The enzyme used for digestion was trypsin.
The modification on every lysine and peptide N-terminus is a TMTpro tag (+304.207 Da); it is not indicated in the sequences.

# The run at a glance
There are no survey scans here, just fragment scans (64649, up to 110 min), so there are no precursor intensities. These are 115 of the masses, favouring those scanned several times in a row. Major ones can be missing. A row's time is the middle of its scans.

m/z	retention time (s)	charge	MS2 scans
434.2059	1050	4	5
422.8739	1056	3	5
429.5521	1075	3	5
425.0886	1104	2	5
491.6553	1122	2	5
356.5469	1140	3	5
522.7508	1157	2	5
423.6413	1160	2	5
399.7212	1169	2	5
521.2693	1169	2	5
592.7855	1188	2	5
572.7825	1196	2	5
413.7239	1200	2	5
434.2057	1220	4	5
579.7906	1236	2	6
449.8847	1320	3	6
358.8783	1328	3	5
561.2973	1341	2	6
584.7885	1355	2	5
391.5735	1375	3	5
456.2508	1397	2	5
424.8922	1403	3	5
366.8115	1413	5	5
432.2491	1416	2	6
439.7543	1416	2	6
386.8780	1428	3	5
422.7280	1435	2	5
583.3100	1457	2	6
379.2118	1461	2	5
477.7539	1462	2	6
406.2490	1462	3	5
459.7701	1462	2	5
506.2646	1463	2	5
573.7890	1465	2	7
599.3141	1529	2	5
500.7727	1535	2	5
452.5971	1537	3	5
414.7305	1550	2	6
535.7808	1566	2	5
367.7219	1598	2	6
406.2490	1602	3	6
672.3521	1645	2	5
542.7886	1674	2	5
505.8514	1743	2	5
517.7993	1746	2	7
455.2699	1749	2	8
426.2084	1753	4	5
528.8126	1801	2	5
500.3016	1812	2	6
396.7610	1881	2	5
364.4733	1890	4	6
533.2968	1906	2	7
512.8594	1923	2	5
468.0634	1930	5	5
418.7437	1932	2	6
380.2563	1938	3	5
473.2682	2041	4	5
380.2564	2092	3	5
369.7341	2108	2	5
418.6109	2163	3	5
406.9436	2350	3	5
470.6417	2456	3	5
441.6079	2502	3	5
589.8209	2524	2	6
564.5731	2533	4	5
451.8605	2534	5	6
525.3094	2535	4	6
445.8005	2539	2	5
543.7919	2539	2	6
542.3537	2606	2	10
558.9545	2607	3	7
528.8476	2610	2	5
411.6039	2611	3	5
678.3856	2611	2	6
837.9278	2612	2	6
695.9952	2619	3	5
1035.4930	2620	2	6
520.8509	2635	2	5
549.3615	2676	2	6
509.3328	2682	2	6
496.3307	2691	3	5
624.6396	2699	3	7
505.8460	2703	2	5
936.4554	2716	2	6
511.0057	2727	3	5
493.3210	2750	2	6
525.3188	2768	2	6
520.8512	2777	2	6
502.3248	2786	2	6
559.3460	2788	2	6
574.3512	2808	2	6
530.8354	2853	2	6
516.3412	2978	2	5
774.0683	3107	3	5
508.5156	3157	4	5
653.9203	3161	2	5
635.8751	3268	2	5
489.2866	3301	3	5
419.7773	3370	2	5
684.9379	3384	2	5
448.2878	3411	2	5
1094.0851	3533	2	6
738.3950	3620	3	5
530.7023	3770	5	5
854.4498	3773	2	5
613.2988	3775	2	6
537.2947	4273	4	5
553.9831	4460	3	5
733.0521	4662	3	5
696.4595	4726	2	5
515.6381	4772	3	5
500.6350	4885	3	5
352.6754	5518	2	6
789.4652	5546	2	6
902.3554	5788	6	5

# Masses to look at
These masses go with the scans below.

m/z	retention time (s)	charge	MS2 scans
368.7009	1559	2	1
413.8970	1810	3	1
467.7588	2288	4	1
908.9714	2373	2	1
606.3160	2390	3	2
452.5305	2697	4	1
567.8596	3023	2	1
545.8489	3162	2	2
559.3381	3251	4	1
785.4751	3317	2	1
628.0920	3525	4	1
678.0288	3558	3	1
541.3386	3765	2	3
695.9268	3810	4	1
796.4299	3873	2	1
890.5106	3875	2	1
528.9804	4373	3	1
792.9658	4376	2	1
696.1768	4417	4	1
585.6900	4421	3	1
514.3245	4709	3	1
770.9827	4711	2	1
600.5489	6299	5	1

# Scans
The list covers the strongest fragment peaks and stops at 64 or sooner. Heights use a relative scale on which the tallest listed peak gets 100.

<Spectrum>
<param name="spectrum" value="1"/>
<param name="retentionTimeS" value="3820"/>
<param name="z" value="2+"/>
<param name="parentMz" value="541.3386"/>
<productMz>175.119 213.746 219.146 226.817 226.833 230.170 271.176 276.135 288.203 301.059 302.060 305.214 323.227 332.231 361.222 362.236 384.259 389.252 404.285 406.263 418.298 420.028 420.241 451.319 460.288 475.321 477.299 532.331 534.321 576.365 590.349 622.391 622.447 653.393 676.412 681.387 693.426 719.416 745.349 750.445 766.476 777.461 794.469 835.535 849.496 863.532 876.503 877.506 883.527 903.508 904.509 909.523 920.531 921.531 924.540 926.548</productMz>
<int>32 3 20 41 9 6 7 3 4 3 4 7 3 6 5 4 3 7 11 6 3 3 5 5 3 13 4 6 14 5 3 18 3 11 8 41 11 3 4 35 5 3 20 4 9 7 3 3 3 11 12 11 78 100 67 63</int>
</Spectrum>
Candidate peptides:
* TAGFILR, 0.98
What each peak is: b4 (681.39), y1 (175.12), b5 (794.47), b3 (534.32), a4 (653.39), y6 (676.41), cleaved tag (305.21), y2-17 (271.18), precursor-18^2+ (532.33), b1 (406.26), a5 (766.48), b2 (477.30), y2 (288.20), y3-17 (384.26)

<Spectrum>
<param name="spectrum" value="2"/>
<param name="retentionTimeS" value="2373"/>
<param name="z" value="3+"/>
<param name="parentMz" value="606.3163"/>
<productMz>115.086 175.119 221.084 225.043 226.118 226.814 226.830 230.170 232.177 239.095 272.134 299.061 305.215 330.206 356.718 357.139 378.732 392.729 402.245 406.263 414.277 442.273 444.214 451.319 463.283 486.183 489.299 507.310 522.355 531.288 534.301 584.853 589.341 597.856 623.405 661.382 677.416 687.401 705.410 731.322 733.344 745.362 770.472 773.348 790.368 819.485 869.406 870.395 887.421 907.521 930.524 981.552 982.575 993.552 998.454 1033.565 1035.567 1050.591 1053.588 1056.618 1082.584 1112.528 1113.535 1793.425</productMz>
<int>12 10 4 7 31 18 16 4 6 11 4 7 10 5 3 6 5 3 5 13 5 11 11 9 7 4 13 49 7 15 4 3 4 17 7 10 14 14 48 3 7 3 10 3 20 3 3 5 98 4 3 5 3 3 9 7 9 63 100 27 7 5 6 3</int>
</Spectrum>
Candidate peptides:
* TTPTPQPGSDEINR, 0.99
What each peak is: y8 (887.42), b2 (507.31), b4 (705.41), y7 (790.37), y4 (531.29), b4-18 (687.40), a4 (677.42), b1 (406.26), b2-18 (489.30), y8^2+ (444.21), cleaved tag (305.22), y1 (175.12), y9-17 (998.45), y6 (733.34), PGSD internal (357.14), y10 iso1 (1113.54), y3 (402.25), y10 (1112.53), y8-17 (870.40), y2-17 (272.13), PGSDE internal (486.18), y8-18 (869.41), b6 (930.52), y7-17 (773.35)

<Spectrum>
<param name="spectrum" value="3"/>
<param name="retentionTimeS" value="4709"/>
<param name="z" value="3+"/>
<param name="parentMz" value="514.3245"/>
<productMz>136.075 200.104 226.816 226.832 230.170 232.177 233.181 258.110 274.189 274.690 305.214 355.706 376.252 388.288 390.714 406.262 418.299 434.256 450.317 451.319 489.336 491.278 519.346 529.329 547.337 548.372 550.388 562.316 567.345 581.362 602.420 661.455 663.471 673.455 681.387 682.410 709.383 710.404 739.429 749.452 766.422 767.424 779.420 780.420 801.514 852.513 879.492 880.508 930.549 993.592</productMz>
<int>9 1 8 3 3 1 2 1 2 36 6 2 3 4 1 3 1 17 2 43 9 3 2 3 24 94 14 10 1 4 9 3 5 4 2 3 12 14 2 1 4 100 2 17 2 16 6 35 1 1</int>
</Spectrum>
Candidate peptides:
* ELYGIIPK, 0.99
What each peak is: b4 (767.42), y2 (548.37), y1 (451.32), y2^2+ (274.69), b5 (880.51), b2 (547.34), b1 (434.26), a5 (852.51), b3 (710.40), immonium Y (136.08), cleaved tag (305.21), y3 (661.46), a3 (682.41), b2-18 (529.33), a1 (406.26), a2 (519.35), a4 (739.43), b6 (993.59)
Probably co-isolated: ADAFAVIVK, charge 3, m/z 514.66; its peaks: b2 (491.28), y2 (550.39), b3 (562.32), y3 (663.47), b4 (709.38), b5 (780.42), b6 (879.49)

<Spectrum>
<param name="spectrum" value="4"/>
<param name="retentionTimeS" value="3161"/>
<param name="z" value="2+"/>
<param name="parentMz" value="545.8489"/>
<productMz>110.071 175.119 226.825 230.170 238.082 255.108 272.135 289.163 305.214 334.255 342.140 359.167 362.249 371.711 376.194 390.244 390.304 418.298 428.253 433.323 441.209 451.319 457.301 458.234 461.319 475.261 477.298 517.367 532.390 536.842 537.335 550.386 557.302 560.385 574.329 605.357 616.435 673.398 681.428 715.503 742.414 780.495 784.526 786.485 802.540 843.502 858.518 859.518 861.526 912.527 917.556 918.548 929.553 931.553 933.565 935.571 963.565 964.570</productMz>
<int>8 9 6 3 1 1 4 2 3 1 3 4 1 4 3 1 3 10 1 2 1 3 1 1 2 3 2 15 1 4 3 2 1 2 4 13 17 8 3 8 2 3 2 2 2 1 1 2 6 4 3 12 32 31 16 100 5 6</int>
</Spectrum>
Candidate peptides:
* LVVVSNR, 0.99
What each peak is: b3 (616.44), b2 (517.37), b1 (418.30), y1 (175.12), y6 (673.40), b4 (715.50), y2-17 (272.14), y5 (574.33), y3-17 (359.17), precursor-18^2+ (536.84), precursor-17^2+ (537.34), y4 (475.26), a1 (390.30), y3 (376.19), cleaved tag (305.21), b5 (802.54), b5-18 (784.53), y2 (289.16), y4-17 (458.23), y5-17 (557.30)
Probably co-isolated: TAQHIVMVK, charge 3, m/z 545.67; its peaks: y1 (451.32), b2 (477.30), y2 (550.39), b3 (605.36), y3 (681.43), b4 (742.41), y4 (780.50)

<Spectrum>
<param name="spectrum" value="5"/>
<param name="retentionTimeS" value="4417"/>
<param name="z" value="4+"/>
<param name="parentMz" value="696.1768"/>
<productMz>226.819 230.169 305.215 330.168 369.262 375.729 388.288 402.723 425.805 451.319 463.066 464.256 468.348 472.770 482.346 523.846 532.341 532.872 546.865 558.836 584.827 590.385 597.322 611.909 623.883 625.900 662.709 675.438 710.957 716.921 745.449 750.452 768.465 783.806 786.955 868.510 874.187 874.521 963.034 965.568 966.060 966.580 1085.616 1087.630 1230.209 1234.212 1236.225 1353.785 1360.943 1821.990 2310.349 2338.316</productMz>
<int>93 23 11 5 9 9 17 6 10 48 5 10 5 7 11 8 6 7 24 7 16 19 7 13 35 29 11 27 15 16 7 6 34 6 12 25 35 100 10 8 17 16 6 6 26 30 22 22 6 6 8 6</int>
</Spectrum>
Candidate peptides:
* KLIESAVAN(+0.98)AEYKK, 0.99
What each peak is: y1 (451.32), y5^2+ (623.88), b9^2+ (768.47), b6^2+ (625.90), b7^2+ (675.44), b11^2+ (868.51), b4^2+ (546.87), b5^2+ (590.39), y7^2+ (716.92), b8^2+ (710.96), cleaved tag (305.22), b3^2+ (482.35), b2^2+ (425.81), b1^2+ (369.26), y3^2+ (523.85), IES internal (330.17)

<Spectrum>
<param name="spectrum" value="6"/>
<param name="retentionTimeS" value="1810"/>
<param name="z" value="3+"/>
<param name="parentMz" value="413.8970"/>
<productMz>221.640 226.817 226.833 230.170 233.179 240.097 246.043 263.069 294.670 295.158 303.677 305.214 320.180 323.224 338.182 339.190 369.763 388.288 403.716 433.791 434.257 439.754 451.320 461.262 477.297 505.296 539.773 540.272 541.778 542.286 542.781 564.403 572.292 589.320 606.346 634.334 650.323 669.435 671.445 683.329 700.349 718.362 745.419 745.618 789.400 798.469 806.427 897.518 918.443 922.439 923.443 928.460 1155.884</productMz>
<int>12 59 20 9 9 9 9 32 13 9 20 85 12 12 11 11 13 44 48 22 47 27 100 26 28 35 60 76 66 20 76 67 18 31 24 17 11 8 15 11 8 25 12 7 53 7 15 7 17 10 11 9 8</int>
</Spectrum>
Candidate peptides:
* EAEQFRR, 0.75
What each peak is: cleaved tag (305.21), y6-17 (789.40), y6^2+ (403.72), b1 (434.26), b2 (505.30), y4-17 (589.32), a2 (477.30), y3-17 (461.26), y5-17 (718.36), y4 (606.35), y4^2+ (303.68), b3 (634.33), y6 (806.43)

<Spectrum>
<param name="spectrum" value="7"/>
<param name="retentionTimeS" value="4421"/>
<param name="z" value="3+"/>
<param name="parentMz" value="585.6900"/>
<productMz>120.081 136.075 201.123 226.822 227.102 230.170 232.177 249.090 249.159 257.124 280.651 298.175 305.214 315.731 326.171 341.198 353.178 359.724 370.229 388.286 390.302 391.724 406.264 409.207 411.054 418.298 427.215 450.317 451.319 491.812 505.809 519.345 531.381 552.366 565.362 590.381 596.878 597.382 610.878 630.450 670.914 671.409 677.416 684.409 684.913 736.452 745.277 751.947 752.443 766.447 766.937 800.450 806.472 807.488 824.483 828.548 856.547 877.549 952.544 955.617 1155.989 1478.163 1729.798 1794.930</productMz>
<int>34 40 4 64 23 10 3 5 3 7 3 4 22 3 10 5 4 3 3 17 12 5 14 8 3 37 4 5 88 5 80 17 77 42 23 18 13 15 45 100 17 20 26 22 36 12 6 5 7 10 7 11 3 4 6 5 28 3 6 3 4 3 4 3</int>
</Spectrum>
Candidate peptides:
* ILVPEVTM(+15.99)TK, 0.99
What each peak is: b3 (630.45), y1 (451.32), b2 (531.38), y2 (552.37), b1 (418.30), b5 (856.55), cleaved tag (305.21), a1 (390.30), y4-64 (736.45), y4 (800.45), VPE internal (326.17), y4-18^2+ (391.72), y3-18^2+ (341.20), a5 (828.55), PEVT internal (427.22), b6 (955.62)
Probably co-isolated: TIASFQQQLSDM(+15.99)GYK, charge 4, m/z 586.06; its peaks: b2 (519.35), b3 (590.38), b4 (677.42), b5 (824.48), b6 (952.54)

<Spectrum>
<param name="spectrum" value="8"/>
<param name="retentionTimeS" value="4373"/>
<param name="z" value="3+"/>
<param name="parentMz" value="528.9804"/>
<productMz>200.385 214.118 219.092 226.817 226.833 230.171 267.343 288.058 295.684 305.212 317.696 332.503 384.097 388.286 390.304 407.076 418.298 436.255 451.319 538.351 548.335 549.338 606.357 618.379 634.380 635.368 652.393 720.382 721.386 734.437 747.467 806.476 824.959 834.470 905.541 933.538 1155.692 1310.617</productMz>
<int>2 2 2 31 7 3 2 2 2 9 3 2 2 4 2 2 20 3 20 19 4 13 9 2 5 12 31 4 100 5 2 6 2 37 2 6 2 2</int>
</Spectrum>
Candidate peptides:
* LMGDLVNSK, 0.99
What each peak is: b4 (721.39), b5 (834.47), y3 (652.39), y1 (451.32), b1 (418.30), y2 (538.35), b2 (549.34), y3-17 (635.37), b3 (606.36), cleaved tag (305.21), a5 (806.48), b6 (933.54), y3-18 (634.38), y4-17 (734.44), y3-18^2+ (317.70), a1 (390.30), VN internal (214.12), a6 (905.54)

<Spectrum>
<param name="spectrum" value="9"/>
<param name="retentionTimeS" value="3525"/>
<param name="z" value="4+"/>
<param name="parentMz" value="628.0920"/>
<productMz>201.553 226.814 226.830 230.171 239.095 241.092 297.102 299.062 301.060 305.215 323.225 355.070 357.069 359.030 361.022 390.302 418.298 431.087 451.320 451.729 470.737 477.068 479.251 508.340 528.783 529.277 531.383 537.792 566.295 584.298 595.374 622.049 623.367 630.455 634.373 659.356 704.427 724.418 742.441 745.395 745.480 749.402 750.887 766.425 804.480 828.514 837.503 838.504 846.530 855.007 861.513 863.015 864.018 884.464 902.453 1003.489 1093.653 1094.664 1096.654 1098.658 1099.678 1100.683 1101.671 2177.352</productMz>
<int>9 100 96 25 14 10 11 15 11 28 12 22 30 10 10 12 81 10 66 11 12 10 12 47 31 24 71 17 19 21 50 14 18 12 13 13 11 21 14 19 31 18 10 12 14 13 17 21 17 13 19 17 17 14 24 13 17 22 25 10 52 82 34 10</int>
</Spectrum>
Candidate peptides:
* IIVDTYGGHGAHGGGAFSGK, 0.99
What each peak is: b1 (418.30), b2 (531.38), y1 (451.32), y3 (595.37), y2 (508.34), b4 (745.48), cleaved tag (305.22), b15^3+ (566.30), b5 (846.53), y4 (742.44), b16^2+ (884.46), b5-18 (828.51), b10^2+ (659.36), a1 (390.30), b3 (630.46), y14^2+ (750.89)

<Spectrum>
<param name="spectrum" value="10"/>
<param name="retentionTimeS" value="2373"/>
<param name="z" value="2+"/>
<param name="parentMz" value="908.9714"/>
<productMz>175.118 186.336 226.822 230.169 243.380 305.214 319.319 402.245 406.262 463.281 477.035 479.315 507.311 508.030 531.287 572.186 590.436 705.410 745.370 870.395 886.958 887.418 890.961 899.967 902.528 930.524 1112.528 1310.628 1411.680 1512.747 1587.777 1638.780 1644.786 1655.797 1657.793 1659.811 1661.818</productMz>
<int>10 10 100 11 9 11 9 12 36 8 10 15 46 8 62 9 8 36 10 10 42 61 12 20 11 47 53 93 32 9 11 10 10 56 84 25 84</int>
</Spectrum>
Same neutral mass as scan 2, at another charge and at about the same time. Recurring here: scan 2's b2, b4, b6, y1, y3, y4, y8 and y10.
Candidate peptides:
* TTPTPQPGSDEINR, 0.99
What each peak is: y12 (1310.63), y4 (531.29), y8 (887.42), y10 (1112.53), b6 (930.52), b2 (507.31), b4 (705.41), b1 (406.26), y13 (1411.68), precursor-18^2+ (899.97), a2 (479.32), y3 (402.25), a6 (902.53), cleaved tag (305.21), y8-17 (870.40), y1 (175.12)

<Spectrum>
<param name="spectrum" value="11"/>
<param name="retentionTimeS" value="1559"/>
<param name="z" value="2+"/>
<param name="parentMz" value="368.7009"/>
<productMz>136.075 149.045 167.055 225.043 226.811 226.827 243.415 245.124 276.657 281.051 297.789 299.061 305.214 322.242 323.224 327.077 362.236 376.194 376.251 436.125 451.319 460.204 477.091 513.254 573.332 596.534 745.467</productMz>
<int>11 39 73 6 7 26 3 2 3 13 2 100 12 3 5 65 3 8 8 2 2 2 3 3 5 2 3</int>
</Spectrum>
Candidate peptides: unidentified

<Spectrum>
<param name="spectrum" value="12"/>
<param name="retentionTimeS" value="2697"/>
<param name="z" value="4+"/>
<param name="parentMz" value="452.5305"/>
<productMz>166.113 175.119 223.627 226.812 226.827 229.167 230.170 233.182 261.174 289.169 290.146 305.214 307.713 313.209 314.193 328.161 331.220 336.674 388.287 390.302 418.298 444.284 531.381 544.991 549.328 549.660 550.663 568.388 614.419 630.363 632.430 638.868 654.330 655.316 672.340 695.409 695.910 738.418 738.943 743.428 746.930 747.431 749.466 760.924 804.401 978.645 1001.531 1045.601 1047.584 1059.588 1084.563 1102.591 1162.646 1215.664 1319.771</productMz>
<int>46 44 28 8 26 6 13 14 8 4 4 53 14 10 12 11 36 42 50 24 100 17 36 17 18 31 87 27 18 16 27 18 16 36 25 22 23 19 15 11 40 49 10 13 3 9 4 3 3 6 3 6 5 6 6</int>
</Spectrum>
Candidate peptides:
* IITAKPEDRR, 0.99
What each peak is: b1 (418.30), cleaved tag (305.21), y2^2+ (166.11), y1 (175.12), y5^2+ (336.67), y5-17 (655.32), y2 (331.22), b2 (531.38), y3^2+ (223.63), b5^2+ (568.39), b3 (632.43), y5 (672.34), a1 (390.30), y9^2+ iso1 (695.91), y9^2+ (695.41), y8^2+ (638.87), b3-18 (614.42), y5-18 (654.33), b8^2+ (738.94), y2-17 (314.19), y5-17^2+ (328.16), y2-18 (313.21)

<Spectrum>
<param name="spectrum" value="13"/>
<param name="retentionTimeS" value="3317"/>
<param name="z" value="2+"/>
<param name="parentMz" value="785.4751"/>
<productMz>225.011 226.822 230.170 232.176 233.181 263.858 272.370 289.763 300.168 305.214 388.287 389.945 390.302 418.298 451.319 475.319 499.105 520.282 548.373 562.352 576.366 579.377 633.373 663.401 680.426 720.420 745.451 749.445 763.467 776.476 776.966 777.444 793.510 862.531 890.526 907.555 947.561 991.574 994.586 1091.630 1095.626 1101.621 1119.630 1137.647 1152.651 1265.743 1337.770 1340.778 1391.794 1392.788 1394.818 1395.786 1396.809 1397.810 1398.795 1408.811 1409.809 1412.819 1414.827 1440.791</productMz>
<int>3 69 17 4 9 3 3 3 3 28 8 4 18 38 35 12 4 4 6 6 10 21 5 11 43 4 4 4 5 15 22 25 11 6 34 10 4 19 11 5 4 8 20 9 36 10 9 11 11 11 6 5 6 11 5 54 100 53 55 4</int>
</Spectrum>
Candidate peptides:
* LGTSNLTQK, 0.99
What each peak is: y3 (680.43), b1 (418.30), y8 (1152.65), y1 (451.32), b6 (890.53), cleaved tag (305.21), b5 (777.44), precursor-17^2+ (776.97), y2 (579.38), b8 (1119.63), b7 (991.57), a1 (390.30), precursor-18^2+ (776.48), b2 (475.32), y6 (994.59), b4 (663.40), y4 (793.51), b3 (576.37), y5 (907.56), b8-18 (1101.62), a6 (862.53), a3 (548.37), y2-17 (562.35), a8 (1091.63), a5 (749.45), y7 (1095.63)

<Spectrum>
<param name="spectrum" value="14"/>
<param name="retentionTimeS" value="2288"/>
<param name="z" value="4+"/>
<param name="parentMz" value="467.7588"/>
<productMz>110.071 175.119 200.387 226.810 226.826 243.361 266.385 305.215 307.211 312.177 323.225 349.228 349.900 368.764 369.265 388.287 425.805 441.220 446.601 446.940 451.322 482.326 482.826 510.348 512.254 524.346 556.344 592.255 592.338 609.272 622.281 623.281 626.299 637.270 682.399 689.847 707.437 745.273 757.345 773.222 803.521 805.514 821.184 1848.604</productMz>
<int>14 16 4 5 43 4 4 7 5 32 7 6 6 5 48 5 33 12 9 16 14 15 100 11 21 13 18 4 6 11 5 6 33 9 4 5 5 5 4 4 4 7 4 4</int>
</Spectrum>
Candidate peptides:
* KLNM(+15.99)MNAEHR, 0.99
What each peak is: b3^2+ (482.83), b1^2+ (369.27), b2^2+ (425.81), y5 (626.30), y2 (312.18), y4 (512.25), b4^2+ (556.34), y1 (175.12), immonium H (110.07), y3 (441.22), y5-17 (609.27), cleaved tag (305.22), y6 (757.35)

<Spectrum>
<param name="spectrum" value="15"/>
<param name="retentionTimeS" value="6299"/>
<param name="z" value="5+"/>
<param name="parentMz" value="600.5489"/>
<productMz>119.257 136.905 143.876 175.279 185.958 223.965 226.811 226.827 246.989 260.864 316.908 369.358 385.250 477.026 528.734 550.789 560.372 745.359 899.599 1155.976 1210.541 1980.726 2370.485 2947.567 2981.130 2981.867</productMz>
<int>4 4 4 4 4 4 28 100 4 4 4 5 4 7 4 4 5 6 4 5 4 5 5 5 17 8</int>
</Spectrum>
Candidate peptides: unknown

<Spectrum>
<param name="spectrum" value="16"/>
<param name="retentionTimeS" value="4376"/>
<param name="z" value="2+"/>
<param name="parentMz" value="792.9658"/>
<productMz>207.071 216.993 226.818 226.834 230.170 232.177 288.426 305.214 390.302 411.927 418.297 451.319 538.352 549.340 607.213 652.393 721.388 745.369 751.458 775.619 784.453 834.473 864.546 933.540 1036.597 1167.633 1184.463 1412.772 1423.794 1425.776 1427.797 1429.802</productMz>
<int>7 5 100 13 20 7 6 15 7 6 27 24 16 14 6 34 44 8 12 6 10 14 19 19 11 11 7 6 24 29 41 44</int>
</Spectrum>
The same neutral mass as scan 8, in a different charge state and at about the same time. Shared peaks include scan 8's b1, b2, b4, b5, b6, y1, y2 and y3.
Candidate peptides:
* LMGDLVNSK, 0.99
What each peak is: b4 (721.39), y3 (652.39), b1 (418.30), y1 (451.32), b6 (933.54), y5 (864.55), y2 (538.35), cleaved tag (305.21), b5 (834.47), b2 (549.34), y4 (751.46), y7 (1036.60), y8 (1167.63), precursor-17^2+ (784.45), a1 (390.30)

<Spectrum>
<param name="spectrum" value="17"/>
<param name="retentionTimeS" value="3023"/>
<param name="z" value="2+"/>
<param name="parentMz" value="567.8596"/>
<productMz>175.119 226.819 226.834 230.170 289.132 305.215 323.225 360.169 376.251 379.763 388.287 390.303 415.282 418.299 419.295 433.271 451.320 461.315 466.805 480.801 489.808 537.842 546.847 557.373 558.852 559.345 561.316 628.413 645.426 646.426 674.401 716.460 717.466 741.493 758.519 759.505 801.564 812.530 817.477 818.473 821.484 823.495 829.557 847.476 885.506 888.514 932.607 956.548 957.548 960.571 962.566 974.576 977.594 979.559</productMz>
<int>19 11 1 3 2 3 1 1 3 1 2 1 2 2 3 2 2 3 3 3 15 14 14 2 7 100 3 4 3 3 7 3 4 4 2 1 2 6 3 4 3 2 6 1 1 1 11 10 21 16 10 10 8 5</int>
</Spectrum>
Candidate peptides:
* RLALAMR, 0.99
What each peak is: precursor-17^2+ (559.35), y1 (175.12), precursor-18^2+ (558.85), y6 (674.40), b5 (829.56), b5-17 (812.53), b3-17 (628.41), b4-17 (741.49), y5 (561.32), b1 (461.32), cleaved tag (305.22), b6^2+ (480.80), b2-17 (557.37), y2-17 (289.13), a5 (801.56), b5^2+ (415.28), b4 (758.52), y3-17 (360.17), b4^2+ (379.76)

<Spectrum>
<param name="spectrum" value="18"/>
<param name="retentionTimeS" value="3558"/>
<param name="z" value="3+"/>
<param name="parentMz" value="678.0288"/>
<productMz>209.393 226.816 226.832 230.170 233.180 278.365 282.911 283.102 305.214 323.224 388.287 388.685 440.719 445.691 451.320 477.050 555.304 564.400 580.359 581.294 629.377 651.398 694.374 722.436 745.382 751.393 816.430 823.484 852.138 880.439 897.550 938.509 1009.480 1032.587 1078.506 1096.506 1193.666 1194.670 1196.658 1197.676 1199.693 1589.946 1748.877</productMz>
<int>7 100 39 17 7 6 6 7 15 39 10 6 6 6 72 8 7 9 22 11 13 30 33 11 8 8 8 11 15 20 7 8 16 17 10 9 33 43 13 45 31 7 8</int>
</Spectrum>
Candidate peptides:
* M(+15.99)ELGEESLTAAEK, 0.99
What each peak is: y1 (451.32), b3 (694.37), y3 (651.40), y2 (580.36), b5 (880.44), b6 (1009.48), cleaved tag (305.21), y5 (823.48), b2 (581.29), y4 (722.44), b7-18 (1078.51), b7 (1096.51), b4 (751.39)

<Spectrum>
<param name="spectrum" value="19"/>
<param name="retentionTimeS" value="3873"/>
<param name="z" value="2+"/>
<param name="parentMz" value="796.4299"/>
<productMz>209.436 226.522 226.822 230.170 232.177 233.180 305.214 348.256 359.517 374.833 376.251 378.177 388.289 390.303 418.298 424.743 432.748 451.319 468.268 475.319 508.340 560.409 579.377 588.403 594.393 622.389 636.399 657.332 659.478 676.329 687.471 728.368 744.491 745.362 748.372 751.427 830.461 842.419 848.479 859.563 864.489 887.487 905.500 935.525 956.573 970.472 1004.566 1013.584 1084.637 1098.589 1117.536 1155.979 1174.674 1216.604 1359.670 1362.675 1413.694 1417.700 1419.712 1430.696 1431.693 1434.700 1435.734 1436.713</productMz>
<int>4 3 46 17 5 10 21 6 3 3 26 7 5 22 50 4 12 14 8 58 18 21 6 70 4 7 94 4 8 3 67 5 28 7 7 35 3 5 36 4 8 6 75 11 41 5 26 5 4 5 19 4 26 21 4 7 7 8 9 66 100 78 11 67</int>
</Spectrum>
Candidate peptides:
* AVFQNAYVGYR, 0.90
What each peak is: b2 (475.32), b1 (376.25), y10 (1216.60), cleaved tag (305.21), y9 (1117.54), b6 (935.53), b5 (864.49), y3-17 (378.18), b3 (622.39), a1 (348.26), b7 (1098.59), y8 (970.47), y7 (842.42), y6 (728.37), y5 (657.33), a3 (594.39)

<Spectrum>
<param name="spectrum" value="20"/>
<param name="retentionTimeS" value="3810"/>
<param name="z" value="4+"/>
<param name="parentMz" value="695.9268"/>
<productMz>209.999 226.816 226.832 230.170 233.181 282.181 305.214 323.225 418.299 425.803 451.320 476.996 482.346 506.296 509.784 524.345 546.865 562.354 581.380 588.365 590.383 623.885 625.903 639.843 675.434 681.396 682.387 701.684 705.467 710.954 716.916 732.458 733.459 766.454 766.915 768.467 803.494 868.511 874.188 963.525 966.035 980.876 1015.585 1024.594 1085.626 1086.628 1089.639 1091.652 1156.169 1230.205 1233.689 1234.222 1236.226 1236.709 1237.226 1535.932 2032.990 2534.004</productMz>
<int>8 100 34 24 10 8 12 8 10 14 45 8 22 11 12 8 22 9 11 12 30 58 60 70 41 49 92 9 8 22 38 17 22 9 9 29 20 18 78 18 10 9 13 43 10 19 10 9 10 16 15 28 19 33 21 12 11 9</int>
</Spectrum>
Relative to scan 5, the neutral mass is about 1.00 Da lighter. The peaks in common include scan 5's b3^2+, b4^2+, b5^2+, b6^2+, b7^2+, b8^2+, y1 and y5^2+.
Candidate peptides:
* KLIESAVANAEYKK, 0.90
What each peak is: b6^2+ (625.90), y5^2+ (623.89), y1 (451.32), b7^2+ (675.43), b5^2+ (590.38), b4^2+ (546.87), b8^2+ (710.95), b3^2+ (482.35), b10^2+ (803.49), b2^2+ (425.80), cleaved tag (305.21), y4^2+ (588.37), b5-18^2+ (581.38)

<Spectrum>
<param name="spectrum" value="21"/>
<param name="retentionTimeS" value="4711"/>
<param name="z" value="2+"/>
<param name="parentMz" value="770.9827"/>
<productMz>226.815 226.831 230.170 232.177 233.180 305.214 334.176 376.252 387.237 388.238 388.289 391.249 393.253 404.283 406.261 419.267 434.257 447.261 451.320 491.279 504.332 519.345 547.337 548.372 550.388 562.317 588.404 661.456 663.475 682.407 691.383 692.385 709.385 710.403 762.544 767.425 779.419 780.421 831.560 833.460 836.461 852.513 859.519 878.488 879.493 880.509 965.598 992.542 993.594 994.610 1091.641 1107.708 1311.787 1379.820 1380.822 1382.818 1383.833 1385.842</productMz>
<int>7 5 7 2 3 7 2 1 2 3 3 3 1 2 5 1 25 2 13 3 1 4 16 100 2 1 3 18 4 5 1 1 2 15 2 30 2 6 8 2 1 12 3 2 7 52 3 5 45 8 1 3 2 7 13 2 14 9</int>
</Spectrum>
The same neutral mass as scan 3, in a different charge state and at about the same time. The peaks in common include scan 3's b2, b3, b4, b5, b6, y1, y2 and y3.
Candidate peptides:
* ELYGIIPK, 0.99
What each peak is: y2 (548.37), b5 (880.51), b6 (993.59), b4 (767.43), b1 (434.26), y3 (661.46), b2 (547.34), b3 (710.40), y1 (451.32), a5 (852.51), y5 (831.56), cleaved tag (305.21), a1 (406.26), a3 (682.41), a2 (519.35), a6 (965.60), y7 (1107.71), LYG internal (334.18), LYGI internal (447.26)
Probably co-isolated: ADAFAVIVK, charge 2, m/z 771.48; its peaks: b2 (491.28), y2 (550.39), b3 (562.32), y3 (663.48), b4 (709.39), y4 (762.54), b5 (780.42), b6 (879.49), b8 (1091.64)

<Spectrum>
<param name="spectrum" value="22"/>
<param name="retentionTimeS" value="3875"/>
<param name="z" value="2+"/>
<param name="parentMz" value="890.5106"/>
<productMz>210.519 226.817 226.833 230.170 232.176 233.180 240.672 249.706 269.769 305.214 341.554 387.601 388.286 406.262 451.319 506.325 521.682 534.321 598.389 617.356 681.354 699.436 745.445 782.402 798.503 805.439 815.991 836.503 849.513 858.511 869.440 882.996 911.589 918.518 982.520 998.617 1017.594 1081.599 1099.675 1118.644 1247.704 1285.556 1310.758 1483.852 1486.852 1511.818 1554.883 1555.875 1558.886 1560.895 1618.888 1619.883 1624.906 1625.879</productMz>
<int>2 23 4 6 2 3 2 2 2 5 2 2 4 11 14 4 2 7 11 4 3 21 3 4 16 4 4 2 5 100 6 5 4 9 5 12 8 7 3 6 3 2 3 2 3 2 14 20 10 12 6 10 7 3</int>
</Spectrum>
Candidate peptides:
* TQM(+15.99)TSIVTFK, 0.99
What each peak is: precursor-64^2+ (858.51), y3 (699.44), y4 (798.50), y1 (451.32), y6 (998.62), y2 (598.39), b1 (406.26), b6-64 (918.52), b7-64 (1017.59), b2 (534.32), b7 (1081.60), b8-64 (1118.64), b5 (869.44), b6 (982.52), cleaved tag (305.21), b4 (782.40), b5-64 (805.44), a2 (506.33), y5 (911.59), b3-64 (617.36), y7 (1099.68), y9-64 (1310.76), b3 (681.35)

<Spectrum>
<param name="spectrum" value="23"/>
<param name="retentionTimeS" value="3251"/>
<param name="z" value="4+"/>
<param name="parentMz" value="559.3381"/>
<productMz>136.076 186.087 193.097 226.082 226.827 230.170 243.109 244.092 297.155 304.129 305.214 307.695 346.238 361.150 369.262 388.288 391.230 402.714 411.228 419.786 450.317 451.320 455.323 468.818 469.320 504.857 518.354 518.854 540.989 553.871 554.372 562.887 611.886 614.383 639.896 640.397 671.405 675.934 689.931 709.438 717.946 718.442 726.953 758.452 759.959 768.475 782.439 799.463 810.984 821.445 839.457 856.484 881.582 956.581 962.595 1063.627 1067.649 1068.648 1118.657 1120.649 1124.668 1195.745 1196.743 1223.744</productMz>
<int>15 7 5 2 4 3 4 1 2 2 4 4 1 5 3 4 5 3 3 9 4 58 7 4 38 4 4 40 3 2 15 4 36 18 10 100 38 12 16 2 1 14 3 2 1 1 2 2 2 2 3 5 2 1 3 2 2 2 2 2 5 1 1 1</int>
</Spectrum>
Candidate peptides:
* KTVVADGVGQGYK, 0.99
What each peak is: b7^2+ (640.40), y1 (451.32), b4^2+ (518.85), y3 (671.41), b3^2+ (469.32), b6^2+ (611.89), y2 (614.38), b8^2+ (689.93), b5^2+ (554.37), immonium Y (136.08), b9^2+ (718.44), b2^2+ (419.79), GQ internal (186.09), y5 (856.48), cleaved tag (305.21), GQG internal (243.11), y2^2+ (307.70), b1^2+ (369.26), y5-17 (839.46), b11^2+ (810.98), y4-17 (782.44), y4 (799.46), b9-18^2+ (709.44), ADG internal (244.09)

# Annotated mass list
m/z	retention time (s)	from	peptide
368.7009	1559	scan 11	no label
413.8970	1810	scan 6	EAEQFRR (uncertain)
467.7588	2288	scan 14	KLNM(+15.99)MNAEHR
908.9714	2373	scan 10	TTPTPQPGSDEINR
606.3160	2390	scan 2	TTPTPQPGSDEINR
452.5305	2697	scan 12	IITAKPEDRR
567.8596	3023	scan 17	RLALAMR
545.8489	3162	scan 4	LVVVSNR
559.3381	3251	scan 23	KTVVADGVGQGYK
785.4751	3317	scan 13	LGTSNLTQK
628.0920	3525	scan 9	IIVDTYGGHGAHGGGAFSGK
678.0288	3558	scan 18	M(+15.99)ELGEESLTAAEK
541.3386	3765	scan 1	TAGFILR
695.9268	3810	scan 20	KLIESAVANAEYKK
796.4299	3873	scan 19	AVFQNAYVGYR
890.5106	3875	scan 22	TQM(+15.99)TSIVTFK
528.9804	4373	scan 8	LMGDLVNSK
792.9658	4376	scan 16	LMGDLVNSK
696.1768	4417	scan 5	KLIESAVAN(+0.98)AEYKK
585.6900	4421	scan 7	ILVPEVTM(+15.99)TK
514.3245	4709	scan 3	ELYGIIPK
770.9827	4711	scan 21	ELYGIIPK
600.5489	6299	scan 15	no label